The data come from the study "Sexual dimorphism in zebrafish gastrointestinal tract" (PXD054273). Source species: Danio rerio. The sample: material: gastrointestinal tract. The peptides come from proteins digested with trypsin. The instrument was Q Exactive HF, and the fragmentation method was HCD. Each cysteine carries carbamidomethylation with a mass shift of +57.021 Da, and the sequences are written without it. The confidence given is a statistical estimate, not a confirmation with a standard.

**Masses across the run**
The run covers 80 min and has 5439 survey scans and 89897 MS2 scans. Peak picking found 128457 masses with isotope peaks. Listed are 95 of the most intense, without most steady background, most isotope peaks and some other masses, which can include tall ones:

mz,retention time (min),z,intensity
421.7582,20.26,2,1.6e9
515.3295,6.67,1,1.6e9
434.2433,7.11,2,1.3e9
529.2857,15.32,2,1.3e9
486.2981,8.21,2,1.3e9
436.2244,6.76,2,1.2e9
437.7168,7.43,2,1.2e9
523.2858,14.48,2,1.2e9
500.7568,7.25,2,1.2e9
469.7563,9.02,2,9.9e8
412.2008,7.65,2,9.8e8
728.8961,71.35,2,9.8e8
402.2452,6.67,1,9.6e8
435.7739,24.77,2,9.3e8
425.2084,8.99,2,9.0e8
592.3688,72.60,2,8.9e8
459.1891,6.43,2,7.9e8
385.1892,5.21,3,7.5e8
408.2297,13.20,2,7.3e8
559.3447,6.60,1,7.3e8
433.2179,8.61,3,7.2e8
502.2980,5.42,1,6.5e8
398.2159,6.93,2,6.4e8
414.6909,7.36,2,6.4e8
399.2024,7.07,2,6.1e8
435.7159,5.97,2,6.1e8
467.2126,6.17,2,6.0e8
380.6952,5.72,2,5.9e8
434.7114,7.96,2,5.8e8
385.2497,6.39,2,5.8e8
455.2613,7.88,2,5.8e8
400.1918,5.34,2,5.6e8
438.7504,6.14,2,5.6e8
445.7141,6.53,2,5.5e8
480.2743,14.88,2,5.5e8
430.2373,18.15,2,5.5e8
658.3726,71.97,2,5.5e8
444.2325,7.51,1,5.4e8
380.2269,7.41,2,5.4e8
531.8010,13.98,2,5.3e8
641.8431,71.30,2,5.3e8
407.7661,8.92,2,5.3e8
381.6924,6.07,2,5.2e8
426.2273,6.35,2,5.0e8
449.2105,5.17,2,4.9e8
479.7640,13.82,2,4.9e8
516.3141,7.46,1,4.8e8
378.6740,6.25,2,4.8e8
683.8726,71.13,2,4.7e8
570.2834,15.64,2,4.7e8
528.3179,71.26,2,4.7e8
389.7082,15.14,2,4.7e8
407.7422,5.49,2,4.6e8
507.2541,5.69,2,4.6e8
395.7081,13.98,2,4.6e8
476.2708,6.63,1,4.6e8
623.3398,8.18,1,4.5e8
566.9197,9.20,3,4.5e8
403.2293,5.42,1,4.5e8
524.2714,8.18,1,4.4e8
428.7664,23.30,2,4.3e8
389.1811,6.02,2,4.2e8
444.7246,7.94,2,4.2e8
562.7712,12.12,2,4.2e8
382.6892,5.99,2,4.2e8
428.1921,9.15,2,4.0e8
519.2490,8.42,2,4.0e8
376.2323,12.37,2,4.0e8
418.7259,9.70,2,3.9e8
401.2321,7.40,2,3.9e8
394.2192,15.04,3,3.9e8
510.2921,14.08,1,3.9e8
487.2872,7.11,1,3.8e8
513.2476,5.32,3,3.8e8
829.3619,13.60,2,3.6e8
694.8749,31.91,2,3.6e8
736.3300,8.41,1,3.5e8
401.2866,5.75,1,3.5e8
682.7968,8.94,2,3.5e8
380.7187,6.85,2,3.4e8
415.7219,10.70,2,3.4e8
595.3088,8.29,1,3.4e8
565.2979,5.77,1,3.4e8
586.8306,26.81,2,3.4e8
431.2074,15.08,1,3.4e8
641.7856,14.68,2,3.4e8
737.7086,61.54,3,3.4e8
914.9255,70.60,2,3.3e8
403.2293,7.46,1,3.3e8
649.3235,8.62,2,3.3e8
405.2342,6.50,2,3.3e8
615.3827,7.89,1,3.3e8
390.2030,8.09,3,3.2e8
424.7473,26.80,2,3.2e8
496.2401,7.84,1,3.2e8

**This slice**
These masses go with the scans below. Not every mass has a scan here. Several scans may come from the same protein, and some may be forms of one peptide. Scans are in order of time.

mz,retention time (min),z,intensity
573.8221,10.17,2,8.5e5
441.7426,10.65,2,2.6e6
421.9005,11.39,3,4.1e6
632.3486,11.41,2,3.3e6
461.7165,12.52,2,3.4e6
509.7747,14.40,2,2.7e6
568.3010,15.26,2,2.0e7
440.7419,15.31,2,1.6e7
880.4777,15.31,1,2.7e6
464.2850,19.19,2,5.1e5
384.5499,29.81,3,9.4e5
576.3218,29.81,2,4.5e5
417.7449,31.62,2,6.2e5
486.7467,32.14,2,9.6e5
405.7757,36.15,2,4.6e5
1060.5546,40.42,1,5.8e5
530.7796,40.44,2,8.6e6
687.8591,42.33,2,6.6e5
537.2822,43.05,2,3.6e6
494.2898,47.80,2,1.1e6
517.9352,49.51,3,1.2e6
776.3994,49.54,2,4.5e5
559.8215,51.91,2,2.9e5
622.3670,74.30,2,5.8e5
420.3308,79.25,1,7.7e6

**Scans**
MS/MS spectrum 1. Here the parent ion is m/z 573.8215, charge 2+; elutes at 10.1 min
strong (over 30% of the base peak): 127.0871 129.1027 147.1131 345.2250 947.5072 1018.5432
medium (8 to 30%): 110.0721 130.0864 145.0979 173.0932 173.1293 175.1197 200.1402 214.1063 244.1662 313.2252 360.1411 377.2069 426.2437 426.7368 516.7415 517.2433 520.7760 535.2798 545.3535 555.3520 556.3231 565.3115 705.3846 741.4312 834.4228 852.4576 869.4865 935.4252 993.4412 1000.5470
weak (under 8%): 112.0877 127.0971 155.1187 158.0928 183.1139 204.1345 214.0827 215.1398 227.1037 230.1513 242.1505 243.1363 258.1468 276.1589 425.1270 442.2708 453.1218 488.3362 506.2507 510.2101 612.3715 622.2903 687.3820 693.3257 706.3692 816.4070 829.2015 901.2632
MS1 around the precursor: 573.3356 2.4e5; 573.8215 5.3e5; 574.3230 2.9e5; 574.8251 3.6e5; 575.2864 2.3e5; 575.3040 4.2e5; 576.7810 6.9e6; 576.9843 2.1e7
Plausible peptides: {"KAIEGIGTTEK": "99%"}
From: Annexin (anxa3b, A8E5E5)
Ions assigned: 129.1027 = y1-H2O+, 1018.5432 = y10+, 147.1131 = y1+, 947.5072 = y9+, 705.3846 = y7+, 834.4228 = y8+, 130.0864 = y1-NH3+, 565.3115 = p-NH3++, 535.2798 = y5+, 200.1402 = b2+, 377.2069 = y3+, 1000.5470 = b10+, 313.2252 = b3+, 816.4070 = y8-H2O+, 183.1139 = b2-NH3+, 258.1468 = y2-H2O+, 612.3715 = b6+, 442.2708 = b4+, 276.1589 = y2+, 687.3820 = y7-H2O+

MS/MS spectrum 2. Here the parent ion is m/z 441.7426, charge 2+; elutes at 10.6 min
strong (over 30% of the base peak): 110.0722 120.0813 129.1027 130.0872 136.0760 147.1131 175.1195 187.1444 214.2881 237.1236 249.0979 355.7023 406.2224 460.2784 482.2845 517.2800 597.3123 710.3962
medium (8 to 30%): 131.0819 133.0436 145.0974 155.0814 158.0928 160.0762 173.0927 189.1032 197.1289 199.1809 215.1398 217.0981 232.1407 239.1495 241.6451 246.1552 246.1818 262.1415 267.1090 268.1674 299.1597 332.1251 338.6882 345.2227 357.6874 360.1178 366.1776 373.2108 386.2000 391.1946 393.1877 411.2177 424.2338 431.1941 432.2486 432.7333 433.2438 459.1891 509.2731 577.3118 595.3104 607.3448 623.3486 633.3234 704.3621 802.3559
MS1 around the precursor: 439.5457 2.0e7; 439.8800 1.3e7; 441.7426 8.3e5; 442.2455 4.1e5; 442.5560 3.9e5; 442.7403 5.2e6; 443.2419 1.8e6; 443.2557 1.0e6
Plausible peptides: {"ATIDHLGR": "99%"}
From: Alpha-mannosidase 2C1 (man2c1, A0A8M3B7A6)
Ions assigned: 597.3123 = y5+, 482.2845 = y4+, 710.3962 = y6+, 355.7023 = y6++, 406.2224 = y7++, 110.0722 = immonium H, 175.1195 = y1+, 173.0927 = b2+, 299.1597 = y5++, 145.0974 = a2+, 241.6451 = y4++, 366.1776 = internal-IDH, 232.1407 = y2+, 345.2227 = y3+, 158.0928 = y1-NH3+, 155.0814 = b2-H2O+, 268.1674 = b3-H2O+

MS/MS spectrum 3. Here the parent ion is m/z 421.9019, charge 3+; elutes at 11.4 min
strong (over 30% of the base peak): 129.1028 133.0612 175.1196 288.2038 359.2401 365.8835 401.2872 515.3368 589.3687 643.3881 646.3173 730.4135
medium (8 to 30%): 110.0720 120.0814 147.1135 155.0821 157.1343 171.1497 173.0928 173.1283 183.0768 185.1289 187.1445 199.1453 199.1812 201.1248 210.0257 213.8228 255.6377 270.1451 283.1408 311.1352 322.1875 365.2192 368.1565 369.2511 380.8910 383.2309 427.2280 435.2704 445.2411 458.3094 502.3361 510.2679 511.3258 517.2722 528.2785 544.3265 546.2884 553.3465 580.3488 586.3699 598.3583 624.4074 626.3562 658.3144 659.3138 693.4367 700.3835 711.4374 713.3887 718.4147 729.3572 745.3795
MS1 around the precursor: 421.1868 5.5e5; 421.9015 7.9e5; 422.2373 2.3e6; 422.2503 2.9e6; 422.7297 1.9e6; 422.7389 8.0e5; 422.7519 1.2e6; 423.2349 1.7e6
Plausible peptides: {"KGTGTTESTLIR": "99%"}
From: Annexin (anxa3b, A8E5E5)
Ions assigned: 175.1196 = y1+, 589.3687 = y5+, 401.2872 = y3+, 288.2038 = y2+, 502.3361 = y4+, 528.2785 = b6-H2O+, 427.2280 = b5-H2O+, 270.1451 = b3-NH3+, 546.2884 = b6+, 718.4147 = y6+, 445.2411 = b5+

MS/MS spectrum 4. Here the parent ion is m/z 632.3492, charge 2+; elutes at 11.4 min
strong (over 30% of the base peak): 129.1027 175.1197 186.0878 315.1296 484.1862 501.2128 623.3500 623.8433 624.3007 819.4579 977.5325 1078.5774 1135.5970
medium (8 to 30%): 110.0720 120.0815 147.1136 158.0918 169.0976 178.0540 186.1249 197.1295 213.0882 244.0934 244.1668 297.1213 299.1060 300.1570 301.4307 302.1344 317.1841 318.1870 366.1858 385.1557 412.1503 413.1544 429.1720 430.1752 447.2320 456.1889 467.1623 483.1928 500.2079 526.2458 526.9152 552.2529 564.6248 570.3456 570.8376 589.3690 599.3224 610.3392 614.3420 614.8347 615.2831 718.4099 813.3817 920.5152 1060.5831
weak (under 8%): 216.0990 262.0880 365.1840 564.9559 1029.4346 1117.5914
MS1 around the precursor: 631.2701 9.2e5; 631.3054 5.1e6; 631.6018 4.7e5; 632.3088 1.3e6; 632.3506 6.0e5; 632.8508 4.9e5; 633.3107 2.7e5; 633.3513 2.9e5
Same neutral mass as scan 3, at another charge and at about the same time. The peaks in common include scan 3's y1+, y5+ and y6+.
Plausible peptides: {"KGTGTTESTLIR": "99%"}
From: Annexin (anxa3b, A8E5E5)
Ions assigned: 1135.5970 = y11+, 623.3500 = p-H2O++, 623.8433 = p-NH3++, 175.1197 = y1+, 977.5325 = y9+, 1078.5774 = y10+, 819.4579 = y7+, 158.0918 = y1-NH3+, 186.1249 = b2+, 589.3690 = y5+, 718.4099 = y6+, 920.5152 = y8+, 169.0976 = b2-NH3+, 1060.5831 = y10-H2O+, 216.0990 = internal-GTG, 1117.5914 = y11-H2O+

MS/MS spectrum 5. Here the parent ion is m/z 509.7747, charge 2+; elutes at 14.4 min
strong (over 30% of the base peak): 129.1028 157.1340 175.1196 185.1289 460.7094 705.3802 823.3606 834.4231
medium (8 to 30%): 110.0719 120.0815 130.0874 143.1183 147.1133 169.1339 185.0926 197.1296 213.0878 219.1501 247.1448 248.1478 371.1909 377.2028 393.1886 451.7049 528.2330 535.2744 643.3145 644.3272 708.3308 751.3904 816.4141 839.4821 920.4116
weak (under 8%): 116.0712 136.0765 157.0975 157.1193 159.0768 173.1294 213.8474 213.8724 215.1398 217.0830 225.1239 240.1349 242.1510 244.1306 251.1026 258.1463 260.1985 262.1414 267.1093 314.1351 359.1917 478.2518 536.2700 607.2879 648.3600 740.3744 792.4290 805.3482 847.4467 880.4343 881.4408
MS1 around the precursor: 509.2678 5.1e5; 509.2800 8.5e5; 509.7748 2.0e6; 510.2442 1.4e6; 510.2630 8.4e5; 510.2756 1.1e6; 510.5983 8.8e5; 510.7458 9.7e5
Relative to scan 1, the neutral mass is about 128.09 Da lighter. The peaks in common include that scan's y1+, y3+, y5+, y7+ and y8+. Moved by the same mass: that scan's b3+ to 185.1289 (b2+ here).
Plausible peptides: {"AIEGIGTTEK": "99%"}
From: Annexin (anxa3b, A8E5E5)
Ions assigned: 157.1340 = a2+, 834.4231 = y8+, 129.1028 = y1-H2O+, 705.3802 = y7+, 185.1289 = b2+, 535.2744 = y5+, 816.4141 = y8-H2O+, 147.1133 = y1+, 371.1909 = b4+, 130.0874 = y1-NH3+, 377.2028 = y3+, 258.1463 = y2-H2O+, 359.1917 = y3-H2O+, 648.3600 = y6+, 478.2518 = y4+

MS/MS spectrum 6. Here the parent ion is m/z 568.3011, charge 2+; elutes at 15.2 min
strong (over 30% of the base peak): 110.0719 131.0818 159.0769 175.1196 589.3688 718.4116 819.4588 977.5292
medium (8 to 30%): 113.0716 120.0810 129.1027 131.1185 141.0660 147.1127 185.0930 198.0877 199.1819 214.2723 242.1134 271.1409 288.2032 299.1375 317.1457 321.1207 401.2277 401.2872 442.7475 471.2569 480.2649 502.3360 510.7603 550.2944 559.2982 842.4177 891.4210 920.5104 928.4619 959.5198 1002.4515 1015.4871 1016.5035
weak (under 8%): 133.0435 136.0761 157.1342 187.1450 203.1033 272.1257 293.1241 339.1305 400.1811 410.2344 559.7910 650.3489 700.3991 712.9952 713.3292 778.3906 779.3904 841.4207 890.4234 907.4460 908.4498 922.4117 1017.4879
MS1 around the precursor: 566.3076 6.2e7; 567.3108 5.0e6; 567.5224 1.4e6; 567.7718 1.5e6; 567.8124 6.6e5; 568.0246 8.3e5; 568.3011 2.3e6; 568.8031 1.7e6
Relative to scan 4, this peptide measures about 128.10 Da lighter. Recurring here: that scan's y1+, y5+, y6+, y7+, y8+ and y9+.
Plausible peptides: {"GTGTTESTLIR": "99%"}
From: Annexin (anxa3b, A8E5E5)
Ions assigned: 819.4588 = y7+, 589.3688 = y5+, 718.4116 = y6+, 977.5292 = y9+, 175.1196 = y1+, 159.0769 = b2+, 131.0818 = a2+, 502.3360 = y4+, 920.5104 = y8+, 198.0877 = b3-H2O+, 141.0660 = b2-H2O+, 288.2032 = y2+, 480.2649 = y9-H2O++, 401.2277 = y7-H2O++, 559.2982 = p-H2O++, 185.0930 = internal-TT-H2O, 317.1457 = b4+, 401.2872 = y3+, 959.5198 = y9-H2O+, 299.1375 = b4-H2O+, 203.1033 = internal-TT, 700.3991 = y6-H2O+, 400.1811 = b5-H2O+, 410.2344 = y7++, 559.7910 = p-NH3++

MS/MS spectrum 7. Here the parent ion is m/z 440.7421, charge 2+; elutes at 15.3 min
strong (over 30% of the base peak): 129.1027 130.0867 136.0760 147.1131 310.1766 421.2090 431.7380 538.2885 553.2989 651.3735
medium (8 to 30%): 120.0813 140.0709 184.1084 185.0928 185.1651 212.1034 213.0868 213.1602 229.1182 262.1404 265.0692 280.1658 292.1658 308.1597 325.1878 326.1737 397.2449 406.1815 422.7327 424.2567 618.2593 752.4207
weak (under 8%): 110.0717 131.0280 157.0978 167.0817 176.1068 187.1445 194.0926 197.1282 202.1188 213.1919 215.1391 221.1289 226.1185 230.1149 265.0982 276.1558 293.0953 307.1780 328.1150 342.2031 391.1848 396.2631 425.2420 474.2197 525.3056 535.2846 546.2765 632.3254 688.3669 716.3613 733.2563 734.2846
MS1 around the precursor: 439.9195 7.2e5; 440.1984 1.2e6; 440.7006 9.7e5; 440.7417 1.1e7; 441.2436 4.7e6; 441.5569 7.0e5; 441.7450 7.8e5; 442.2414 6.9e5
Plausible peptides: {"QTLVEYK": "95%"}
From: Annexin (anxa3b, A8E5E5)
Ions assigned: 310.1766 = y2+, 431.7380 = p-H2O++, 147.1131 = y1+, 129.1027 = y1-H2O+, 538.2885 = y4+, 421.2090 = y3-H2O+, 553.2989 = b5-H2O+, 130.0867 = y1-NH3+, 651.3735 = y5+, 136.0760 = immonium Y, 212.1034 = b2-H2O+, 424.2567 = b4-H2O+, 325.1878 = b3-H2O+, 185.1651 = internal-LV-CO, 752.4207 = y6+, 292.1658 = y2-H2O+, 326.1737 = b3-NH3+, 213.0868 = b2-NH3+, 229.1182 = internal-VE, 213.1602 = internal-LV, 716.3613 = b6-H2O+, 425.2420 = b4-NH3+, 342.2031 = internal-LVE, 230.1149 = b2+, 187.1445 = internal-TL-CO, 202.1188 = a2+, 215.1391 = internal-TL, 197.1282 = internal-TL-H2O

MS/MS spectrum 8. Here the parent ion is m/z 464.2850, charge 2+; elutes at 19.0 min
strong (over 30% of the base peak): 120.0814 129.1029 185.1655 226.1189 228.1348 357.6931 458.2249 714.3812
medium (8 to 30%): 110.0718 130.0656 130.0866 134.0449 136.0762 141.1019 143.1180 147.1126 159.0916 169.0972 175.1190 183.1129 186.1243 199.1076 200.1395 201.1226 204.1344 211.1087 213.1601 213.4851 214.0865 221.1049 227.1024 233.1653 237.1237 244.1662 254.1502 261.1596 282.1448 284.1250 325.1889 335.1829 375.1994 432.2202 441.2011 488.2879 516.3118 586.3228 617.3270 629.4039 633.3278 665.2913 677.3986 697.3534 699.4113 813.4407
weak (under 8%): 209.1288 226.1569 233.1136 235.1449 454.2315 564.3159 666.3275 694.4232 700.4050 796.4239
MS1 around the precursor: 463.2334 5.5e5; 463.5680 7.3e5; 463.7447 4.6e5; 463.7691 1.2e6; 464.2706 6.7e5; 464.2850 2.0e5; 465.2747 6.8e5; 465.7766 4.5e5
Plausible peptides: {"NILVAVGNK": "75%", "something else": "25%"}
From: Maestro heat-like repeat-containing protein family member 1 isoform X1 (mroh1, A0AC58HJS9), if the peptide is right
Ions assigned: 129.1029 = y1-H2O+, 228.1348 = b2+, 147.1126 = y1+, 488.2879 = y5+, 261.1596 = y2+, 130.0866 = y1-NH3+, 200.1395 = a2+, 211.1087 = b2-NH3+, 209.1288 = y4++

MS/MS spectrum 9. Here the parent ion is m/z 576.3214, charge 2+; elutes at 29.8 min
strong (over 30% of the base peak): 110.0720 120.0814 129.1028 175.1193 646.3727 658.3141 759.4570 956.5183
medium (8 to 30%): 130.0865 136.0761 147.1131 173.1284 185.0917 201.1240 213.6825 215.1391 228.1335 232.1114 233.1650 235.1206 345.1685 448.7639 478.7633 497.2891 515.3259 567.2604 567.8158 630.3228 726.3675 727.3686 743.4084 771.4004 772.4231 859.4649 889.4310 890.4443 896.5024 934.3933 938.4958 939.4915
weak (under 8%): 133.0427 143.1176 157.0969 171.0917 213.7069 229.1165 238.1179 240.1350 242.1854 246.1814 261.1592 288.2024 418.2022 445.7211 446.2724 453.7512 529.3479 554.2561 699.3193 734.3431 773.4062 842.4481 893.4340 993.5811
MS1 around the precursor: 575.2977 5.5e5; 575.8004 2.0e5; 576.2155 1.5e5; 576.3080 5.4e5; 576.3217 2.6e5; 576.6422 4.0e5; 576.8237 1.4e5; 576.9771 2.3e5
Plausible peptides: {"GTPHLMVIAGR": "99%"}
From: Glucose transporter 2 (slc2a2, Q102R8)
Ions assigned: 175.1193 = y1+, 110.0720 = immonium H, 759.4570 = y7+, 646.3727 = y6+, 497.2891 = y9++, 448.7639 = y8++, 896.5024 = y8+, 567.8158 = p-NH3++, 228.1335 = a3+, 515.3259 = y5+, 238.1179 = b3-H2O+, 993.5811 = y9+

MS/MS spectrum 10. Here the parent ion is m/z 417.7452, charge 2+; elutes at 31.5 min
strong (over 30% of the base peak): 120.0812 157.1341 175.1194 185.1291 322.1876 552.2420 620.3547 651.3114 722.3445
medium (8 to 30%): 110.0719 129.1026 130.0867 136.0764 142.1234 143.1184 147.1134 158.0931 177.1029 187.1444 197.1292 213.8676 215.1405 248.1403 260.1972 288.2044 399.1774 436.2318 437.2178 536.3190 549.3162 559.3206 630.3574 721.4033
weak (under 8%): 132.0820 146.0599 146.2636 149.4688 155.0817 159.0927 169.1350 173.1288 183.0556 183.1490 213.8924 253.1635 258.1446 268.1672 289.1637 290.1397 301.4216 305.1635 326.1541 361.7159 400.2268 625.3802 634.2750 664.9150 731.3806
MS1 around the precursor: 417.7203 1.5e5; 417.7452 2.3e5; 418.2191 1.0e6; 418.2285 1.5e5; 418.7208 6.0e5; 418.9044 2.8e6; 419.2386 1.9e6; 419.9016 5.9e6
Plausible peptides: {"LTALFNR": "98%"}
From: Transmembrane protein 45B (tmem45b, Q6P0S3)
Ions assigned: 620.3547 = y5+, 175.1194 = y1+, 120.0812 = immonium F, 721.4033 = y6+, 187.1444 = a2+, 197.1292 = b2-H2O+, 549.3162 = y4+, 436.2318 = y3+, 215.1405 = b2+, 158.0931 = y1-NH3+, 268.1672 = b3-H2O+, 289.1637 = y2+

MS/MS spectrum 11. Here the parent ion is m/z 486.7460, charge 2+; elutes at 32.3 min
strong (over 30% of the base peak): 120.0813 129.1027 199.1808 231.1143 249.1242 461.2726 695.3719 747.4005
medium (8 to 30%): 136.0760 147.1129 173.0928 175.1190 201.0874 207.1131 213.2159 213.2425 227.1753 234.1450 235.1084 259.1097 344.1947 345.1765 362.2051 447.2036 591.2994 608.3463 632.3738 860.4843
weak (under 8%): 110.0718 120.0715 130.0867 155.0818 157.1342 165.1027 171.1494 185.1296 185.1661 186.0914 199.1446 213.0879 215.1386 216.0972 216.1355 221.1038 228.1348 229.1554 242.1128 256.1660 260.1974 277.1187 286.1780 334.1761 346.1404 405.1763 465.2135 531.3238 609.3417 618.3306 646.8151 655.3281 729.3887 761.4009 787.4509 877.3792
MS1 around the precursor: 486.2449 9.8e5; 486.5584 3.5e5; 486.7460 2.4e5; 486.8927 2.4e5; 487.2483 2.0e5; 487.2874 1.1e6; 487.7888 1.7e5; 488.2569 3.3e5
Plausible peptides: {"EFSFVQSK isolated at M+1": "99%"}
From: Metalloreductase STEAP4 (steap4, F1Q9R5)
Ions assigned: 120.0813 = immonium F, 129.1027 = y1-H2O+, 461.2726 = y4+, 695.3719 = y6+, 249.1242 = a2+, 234.1450 = y2+, 345.1765 = y3-NH3+, 344.1947 = y3-H2O+, 362.2051 = y3+, 608.3463 = y5+, 259.1097 = b2-H2O+, 147.1129 = y1+, 346.1404 = b3-H2O+, 130.0867 = y1-NH3+, 216.1355 = y2-H2O+, 334.1761 = internal-SFV, 277.1187 = b2+

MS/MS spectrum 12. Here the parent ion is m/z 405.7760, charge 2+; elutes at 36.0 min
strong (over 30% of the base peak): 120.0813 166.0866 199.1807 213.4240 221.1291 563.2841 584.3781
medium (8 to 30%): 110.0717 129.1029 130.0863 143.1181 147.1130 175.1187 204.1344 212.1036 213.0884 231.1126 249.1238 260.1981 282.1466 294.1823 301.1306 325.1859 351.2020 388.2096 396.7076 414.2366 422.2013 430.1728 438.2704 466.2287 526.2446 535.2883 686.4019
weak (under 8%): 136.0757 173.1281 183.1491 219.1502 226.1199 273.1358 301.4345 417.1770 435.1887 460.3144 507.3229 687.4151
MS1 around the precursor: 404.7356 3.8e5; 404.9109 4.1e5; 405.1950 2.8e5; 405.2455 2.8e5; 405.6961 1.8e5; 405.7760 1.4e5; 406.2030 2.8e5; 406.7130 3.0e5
Plausible peptides: {"NLPLLIK": "40%", "NLPLILK": "5%", "NIPLLIK": "5%", "something else": "50%"}
Mass alone cannot separate the I and L versions.
From: tryptophan 5-monooxygenase (tph1a, Q6PBX4), if the peptide is right
Ions assigned (first sequence): 129.1029 = y1-H2O+, 325.1859 = b3+, 147.1130 = y1+, 130.0863 = y1-NH3+, 260.1981 = y2+, 438.2704 = b4+

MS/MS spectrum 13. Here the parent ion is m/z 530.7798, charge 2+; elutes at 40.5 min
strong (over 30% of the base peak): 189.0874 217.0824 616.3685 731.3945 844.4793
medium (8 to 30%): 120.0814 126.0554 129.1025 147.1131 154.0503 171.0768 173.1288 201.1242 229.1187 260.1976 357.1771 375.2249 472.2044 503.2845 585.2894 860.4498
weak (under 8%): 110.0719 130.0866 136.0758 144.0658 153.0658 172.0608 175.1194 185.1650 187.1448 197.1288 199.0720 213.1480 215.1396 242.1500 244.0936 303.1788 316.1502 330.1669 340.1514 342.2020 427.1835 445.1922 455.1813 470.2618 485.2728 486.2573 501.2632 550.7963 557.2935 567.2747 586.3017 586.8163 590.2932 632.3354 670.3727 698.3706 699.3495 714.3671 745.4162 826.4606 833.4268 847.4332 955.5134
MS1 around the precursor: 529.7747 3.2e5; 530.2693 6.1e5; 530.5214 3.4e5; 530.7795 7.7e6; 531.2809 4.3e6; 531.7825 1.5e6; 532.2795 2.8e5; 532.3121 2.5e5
Plausible peptides: {"SELDLQDIK": "99%"}
From: Annexin (anxa3b, A8E5E5)
Ions assigned: 189.0874 = a2+, 217.0824 = b2+, 844.4793 = y7+, 731.3945 = y6+, 616.3685 = y5+, 260.1976 = y2+, 375.2249 = y3+, 357.1771 = internal-DLQ, 472.2044 = internal-DLQD, 147.1131 = y1+, 503.2845 = y4+, 201.1242 = internal-LD-CO, 229.1187 = internal-LD, 129.1025 = y1-H2O+, 244.0936 = internal-QD, 130.0866 = y1-NH3+, 486.2573 = y4-NH3+, 330.1669 = b3+, 445.1922 = b4+, 955.5134 = y8-H2O+, 242.1500 = internal-LQ, 485.2728 = y4-H2O+, 199.0720 = b2-H2O+, 427.1835 = b4-H2O+, 470.2618 = internal-LDLQ, 342.2020 = internal-LDL, 714.3671 = y6-NH3+

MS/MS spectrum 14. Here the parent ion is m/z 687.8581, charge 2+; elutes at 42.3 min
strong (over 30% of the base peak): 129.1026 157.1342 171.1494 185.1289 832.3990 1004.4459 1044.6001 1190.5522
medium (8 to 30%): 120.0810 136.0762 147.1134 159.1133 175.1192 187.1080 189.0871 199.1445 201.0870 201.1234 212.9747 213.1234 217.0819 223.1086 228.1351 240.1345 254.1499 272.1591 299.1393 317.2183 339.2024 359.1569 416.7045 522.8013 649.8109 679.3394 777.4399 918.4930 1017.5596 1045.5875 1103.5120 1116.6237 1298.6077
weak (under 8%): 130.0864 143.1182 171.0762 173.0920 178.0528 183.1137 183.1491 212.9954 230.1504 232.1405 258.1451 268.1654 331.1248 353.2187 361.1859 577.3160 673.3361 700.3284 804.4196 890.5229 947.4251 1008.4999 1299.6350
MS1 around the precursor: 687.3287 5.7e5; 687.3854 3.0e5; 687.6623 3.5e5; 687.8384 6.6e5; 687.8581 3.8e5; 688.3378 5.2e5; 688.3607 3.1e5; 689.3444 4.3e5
Plausible peptides: {"SENPGISITEISK": "99%"}
From: FACT complex subunit SSRP1 (ssrp1a, F1QEB4)
Ions assigned: 129.1026 = y1-H2O+, 1044.6001 = y10+, 777.4399 = y7+, 217.0819 = b2+, 147.1134 = y1+, 522.8013 = y10++, 189.0871 = a2+, 679.3394 = p-NH3++, 130.0864 = y1-NH3+, 331.1248 = b3+, 890.5229 = y8+, 577.3160 = y5+

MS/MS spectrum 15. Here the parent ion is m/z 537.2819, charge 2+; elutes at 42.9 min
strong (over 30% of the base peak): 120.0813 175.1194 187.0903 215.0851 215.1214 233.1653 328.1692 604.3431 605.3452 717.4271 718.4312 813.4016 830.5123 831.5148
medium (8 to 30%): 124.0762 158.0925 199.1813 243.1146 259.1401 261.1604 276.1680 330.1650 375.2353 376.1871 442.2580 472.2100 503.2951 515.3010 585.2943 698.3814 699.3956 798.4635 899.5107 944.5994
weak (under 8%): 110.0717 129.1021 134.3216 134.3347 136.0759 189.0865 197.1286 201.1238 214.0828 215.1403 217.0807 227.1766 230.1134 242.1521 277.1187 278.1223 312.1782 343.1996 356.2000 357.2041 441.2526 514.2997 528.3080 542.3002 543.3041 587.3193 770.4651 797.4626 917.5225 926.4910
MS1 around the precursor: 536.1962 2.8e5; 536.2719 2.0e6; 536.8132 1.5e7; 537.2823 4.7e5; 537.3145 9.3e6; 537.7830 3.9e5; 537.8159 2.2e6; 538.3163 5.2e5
Plausible peptides: {"FIDILCHR": "99%"}
From: Annexin (anxa3b, A8E5E5)
Ions assigned: 813.4016 = y6+, 175.1194 = y1+, 233.1653 = a2+, 120.0813 = immonium F, 585.2943 = y4+, 698.3814 = y5+, 376.1871 = b3+, 472.2100 = y3+, 158.0925 = y1-NH3+, 261.1604 = b2+, 926.4910 = y7+, 312.1782 = y2+, 110.0717 = immonium H

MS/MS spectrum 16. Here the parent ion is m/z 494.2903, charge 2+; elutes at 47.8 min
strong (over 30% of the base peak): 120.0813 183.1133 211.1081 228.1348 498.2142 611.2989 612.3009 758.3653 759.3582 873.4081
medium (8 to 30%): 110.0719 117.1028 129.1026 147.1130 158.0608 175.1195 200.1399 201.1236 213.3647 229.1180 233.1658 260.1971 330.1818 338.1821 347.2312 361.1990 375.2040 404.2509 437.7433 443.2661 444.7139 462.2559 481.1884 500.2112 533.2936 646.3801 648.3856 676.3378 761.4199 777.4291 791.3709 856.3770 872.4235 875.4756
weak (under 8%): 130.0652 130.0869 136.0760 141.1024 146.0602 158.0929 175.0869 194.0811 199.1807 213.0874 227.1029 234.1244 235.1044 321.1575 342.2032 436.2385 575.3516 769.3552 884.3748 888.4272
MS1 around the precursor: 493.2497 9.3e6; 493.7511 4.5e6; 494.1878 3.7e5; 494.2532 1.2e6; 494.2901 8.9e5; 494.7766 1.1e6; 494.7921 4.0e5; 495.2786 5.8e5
Plausible peptides: {"IDLIEGSLK": "90%"}
From: Transmembrane protein 45B (tmem45b, Q6P0S3)
Ions assigned: 211.1081 = b2-H2O+, 533.2936 = y5+, 229.1180 = b2+, 646.3801 = y6+, 437.7433 = y8++, 129.1026 = y1-H2O+, 147.1130 = y1+, 201.1236 = a2+, 347.2312 = y3+, 404.2509 = y4+, 260.1971 = y2+, 130.0869 = y1-NH3+, 342.2032 = b3+
Apparently also in the isolation window: LNFICYR, 2+, precursor 493.25. Ions: 175.1195 = y1+, 228.1348 = b2+, 338.1821 = y2+, 375.2040 = b3+, 498.2142 = y3+, 611.2989 = y4+, 758.3653 = y5+

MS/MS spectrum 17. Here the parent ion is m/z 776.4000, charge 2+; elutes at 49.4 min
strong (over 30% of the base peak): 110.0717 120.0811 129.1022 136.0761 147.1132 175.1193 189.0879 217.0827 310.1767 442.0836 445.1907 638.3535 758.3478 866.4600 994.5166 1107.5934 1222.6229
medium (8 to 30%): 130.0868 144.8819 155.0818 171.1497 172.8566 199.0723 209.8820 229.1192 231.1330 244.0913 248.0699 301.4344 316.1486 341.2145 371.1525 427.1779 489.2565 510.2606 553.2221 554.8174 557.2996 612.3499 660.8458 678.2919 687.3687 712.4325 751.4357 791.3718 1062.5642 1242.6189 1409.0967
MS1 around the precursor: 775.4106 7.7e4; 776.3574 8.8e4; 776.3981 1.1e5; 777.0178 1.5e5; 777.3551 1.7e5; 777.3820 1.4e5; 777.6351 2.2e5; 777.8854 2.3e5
Against scan 13, the neutral mass is about 491.24 Da heavier. Shared peaks include that scan's b2+, b4+ and y1+. Moved by the same mass: scan 13's y2+ to 751.4357 (y6+ here), y3+ to 866.4600 (y7+ here), y4+ to 994.5166 (y8+ here), y5+ to 1107.5934 (y9+ here), y6+ to 1222.6229 (y10+ here).
Plausible peptides: {"SELDLQDIKAEYK": "99%"}
From: Annexin (anxa3b, A8E5E5)
Ions assigned: 217.0827 = b2+, 129.1022 = y1-H2O+, 147.1132 = y1+, 445.1907 = b4+, 1222.6229 = y10+, 136.0761 = immonium Y, 189.0879 = a2+, 310.1767 = y2+, 994.5166 = y8+, 866.4600 = y7+, 1107.5934 = y9+, 638.3535 = y5+, 130.0868 = y1-NH3+, 244.0913 = internal-QD, 751.4357 = y6+, 510.2606 = y4+, 229.1192 = internal-LD, 1242.6189 = b11+, 557.2996 = b10++, 427.1779 = b4-H2O+, 489.2565 = y8-NH3++, 199.0723 = b2-H2O+

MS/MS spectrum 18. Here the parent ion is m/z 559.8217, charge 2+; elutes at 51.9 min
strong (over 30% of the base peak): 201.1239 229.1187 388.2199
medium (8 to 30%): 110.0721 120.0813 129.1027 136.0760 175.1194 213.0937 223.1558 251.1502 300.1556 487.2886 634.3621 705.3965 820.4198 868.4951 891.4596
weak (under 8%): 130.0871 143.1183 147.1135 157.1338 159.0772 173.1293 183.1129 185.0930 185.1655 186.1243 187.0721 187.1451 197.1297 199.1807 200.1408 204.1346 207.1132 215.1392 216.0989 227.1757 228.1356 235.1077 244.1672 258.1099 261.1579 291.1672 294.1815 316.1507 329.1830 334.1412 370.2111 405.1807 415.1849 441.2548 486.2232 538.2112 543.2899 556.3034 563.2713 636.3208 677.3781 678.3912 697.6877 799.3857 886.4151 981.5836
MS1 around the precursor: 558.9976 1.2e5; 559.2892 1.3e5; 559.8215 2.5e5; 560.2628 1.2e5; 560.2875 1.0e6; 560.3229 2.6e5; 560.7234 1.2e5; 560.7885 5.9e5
Plausible peptides: {"HITVVQFFK": "55%", "something else": "45%"}
From: Maestro heat-like repeat-containing protein family member 1 isoform X1 (mroh1, A0AC58HJS9), if the peptide is right
Ions assigned: 110.0721 = immonium H, 223.1558 = a2+, 120.0813 = immonium F, 129.1027 = y1-H2O+, 868.4951 = y7+, 251.1502 = b2+, 147.1135 = y1+, 678.3912 = b6+, 130.0871 = y1-NH3+, 981.5836 = y8+, 294.1815 = y2+, 441.2548 = y3+

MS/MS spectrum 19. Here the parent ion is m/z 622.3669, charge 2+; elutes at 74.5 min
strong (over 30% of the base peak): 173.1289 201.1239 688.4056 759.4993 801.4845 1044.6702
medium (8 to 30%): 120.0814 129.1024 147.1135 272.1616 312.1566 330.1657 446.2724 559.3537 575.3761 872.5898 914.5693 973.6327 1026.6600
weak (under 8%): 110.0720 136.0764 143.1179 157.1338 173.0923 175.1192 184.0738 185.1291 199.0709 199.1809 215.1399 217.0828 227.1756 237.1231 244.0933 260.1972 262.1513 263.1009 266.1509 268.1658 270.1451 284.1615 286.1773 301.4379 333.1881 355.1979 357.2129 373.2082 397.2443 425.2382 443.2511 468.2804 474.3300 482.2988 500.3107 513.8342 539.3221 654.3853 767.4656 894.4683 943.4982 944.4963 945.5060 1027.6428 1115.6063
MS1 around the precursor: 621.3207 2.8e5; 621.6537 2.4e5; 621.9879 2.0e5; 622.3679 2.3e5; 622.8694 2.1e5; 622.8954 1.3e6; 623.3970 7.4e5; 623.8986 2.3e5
Plausible peptides: {"ESLLIELLASR": "99%"}
From: Annexin (anxa3b, A8E5E5)
Ions assigned: 801.4845 = y7+, 688.4056 = y6+, 914.5693 = y8+, 312.1566 = b3-H2O+, 559.3537 = y5+, 330.1657 = b3+, 446.2724 = y4+, 333.1881 = y3+, 175.1192 = y1+, 425.2382 = b4-H2O+, 217.0828 = b2+, 443.2511 = b4+, 199.0709 = b2-H2O+, 1027.6428 = y9+, 262.1513 = y2+
Apparently also in the isolation window: SIATLAITTLLK, 2+, precursor 622.89. Ions: 147.1135 = y1+, 201.1239 = b2+, 260.1972 = y2+, 272.1616 = b3+, 373.2082 = b4+, 474.3300 = y4+, 575.3761 = y5+, 759.4993 = y7+, 973.6327 = y9+, 1044.6702 = y10+

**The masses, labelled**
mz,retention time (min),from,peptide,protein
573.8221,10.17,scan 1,KAIEGIGTTEK,anxa3b
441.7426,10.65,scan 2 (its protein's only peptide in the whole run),ATIDHLGR,man2c1 (rests on one peptide)
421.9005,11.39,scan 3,KGTGTTESTLIR,anxa3b
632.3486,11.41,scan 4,KGTGTTESTLIR,anxa3b
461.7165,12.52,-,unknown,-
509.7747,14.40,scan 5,AIEGIGTTEK,anxa3b
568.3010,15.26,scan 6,GTGTTESTLIR,anxa3b
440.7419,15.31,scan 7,QTLVEYK,anxa3b
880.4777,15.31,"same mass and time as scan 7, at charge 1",QTLVEYK,anxa3b
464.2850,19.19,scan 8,NILVAVGNK (uncertain),"mroh1, if the peptide is right"
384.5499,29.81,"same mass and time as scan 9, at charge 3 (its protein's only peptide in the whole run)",GTPHLMVIAGR,slc2a2 (rests on one peptide)
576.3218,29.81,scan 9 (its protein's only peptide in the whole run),GTPHLMVIAGR,slc2a2 (rests on one peptide)
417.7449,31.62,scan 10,LTALFNR,tmem45b
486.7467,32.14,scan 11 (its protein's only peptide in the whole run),EFSFVQSK isolated at M+1,steap4 (rests on one peptide)
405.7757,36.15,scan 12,NLPLLIK (only a guess),"tph1a, if the peptide is right"
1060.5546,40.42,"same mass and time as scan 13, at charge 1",SELDLQDIK,anxa3b
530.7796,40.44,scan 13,SELDLQDIK,anxa3b
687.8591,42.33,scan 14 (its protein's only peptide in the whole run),SENPGISITEISK,ssrp1a (rests on one peptide)
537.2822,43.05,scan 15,FIDILCHR,anxa3b
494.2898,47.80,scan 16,IDLIEGSLK,tmem45b
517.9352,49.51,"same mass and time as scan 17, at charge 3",SELDLQDIKAEYK,anxa3b
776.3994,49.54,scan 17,SELDLQDIKAEYK,anxa3b
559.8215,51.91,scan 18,HITVVQFFK (uncertain),"mroh1, if the peptide is right"
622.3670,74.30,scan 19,ESLLIELLASR,anxa3b
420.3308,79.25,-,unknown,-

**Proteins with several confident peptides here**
- Scans 1, 3, 4, 5, 6, 7, 13, 15, 17 and 19: 9 peptides of Annexin (anxa3b, A8E5E5). These scans cover residues 45-55, 126-136, 213-220, 227-233, 279-290 and 296-308 of its 340 residues.
- Scans 10 and 16: 2 peptides of Transmembrane protein 45B (tmem45b, Q6P0S3). These scans cover residues 46-61 of its 283 residues.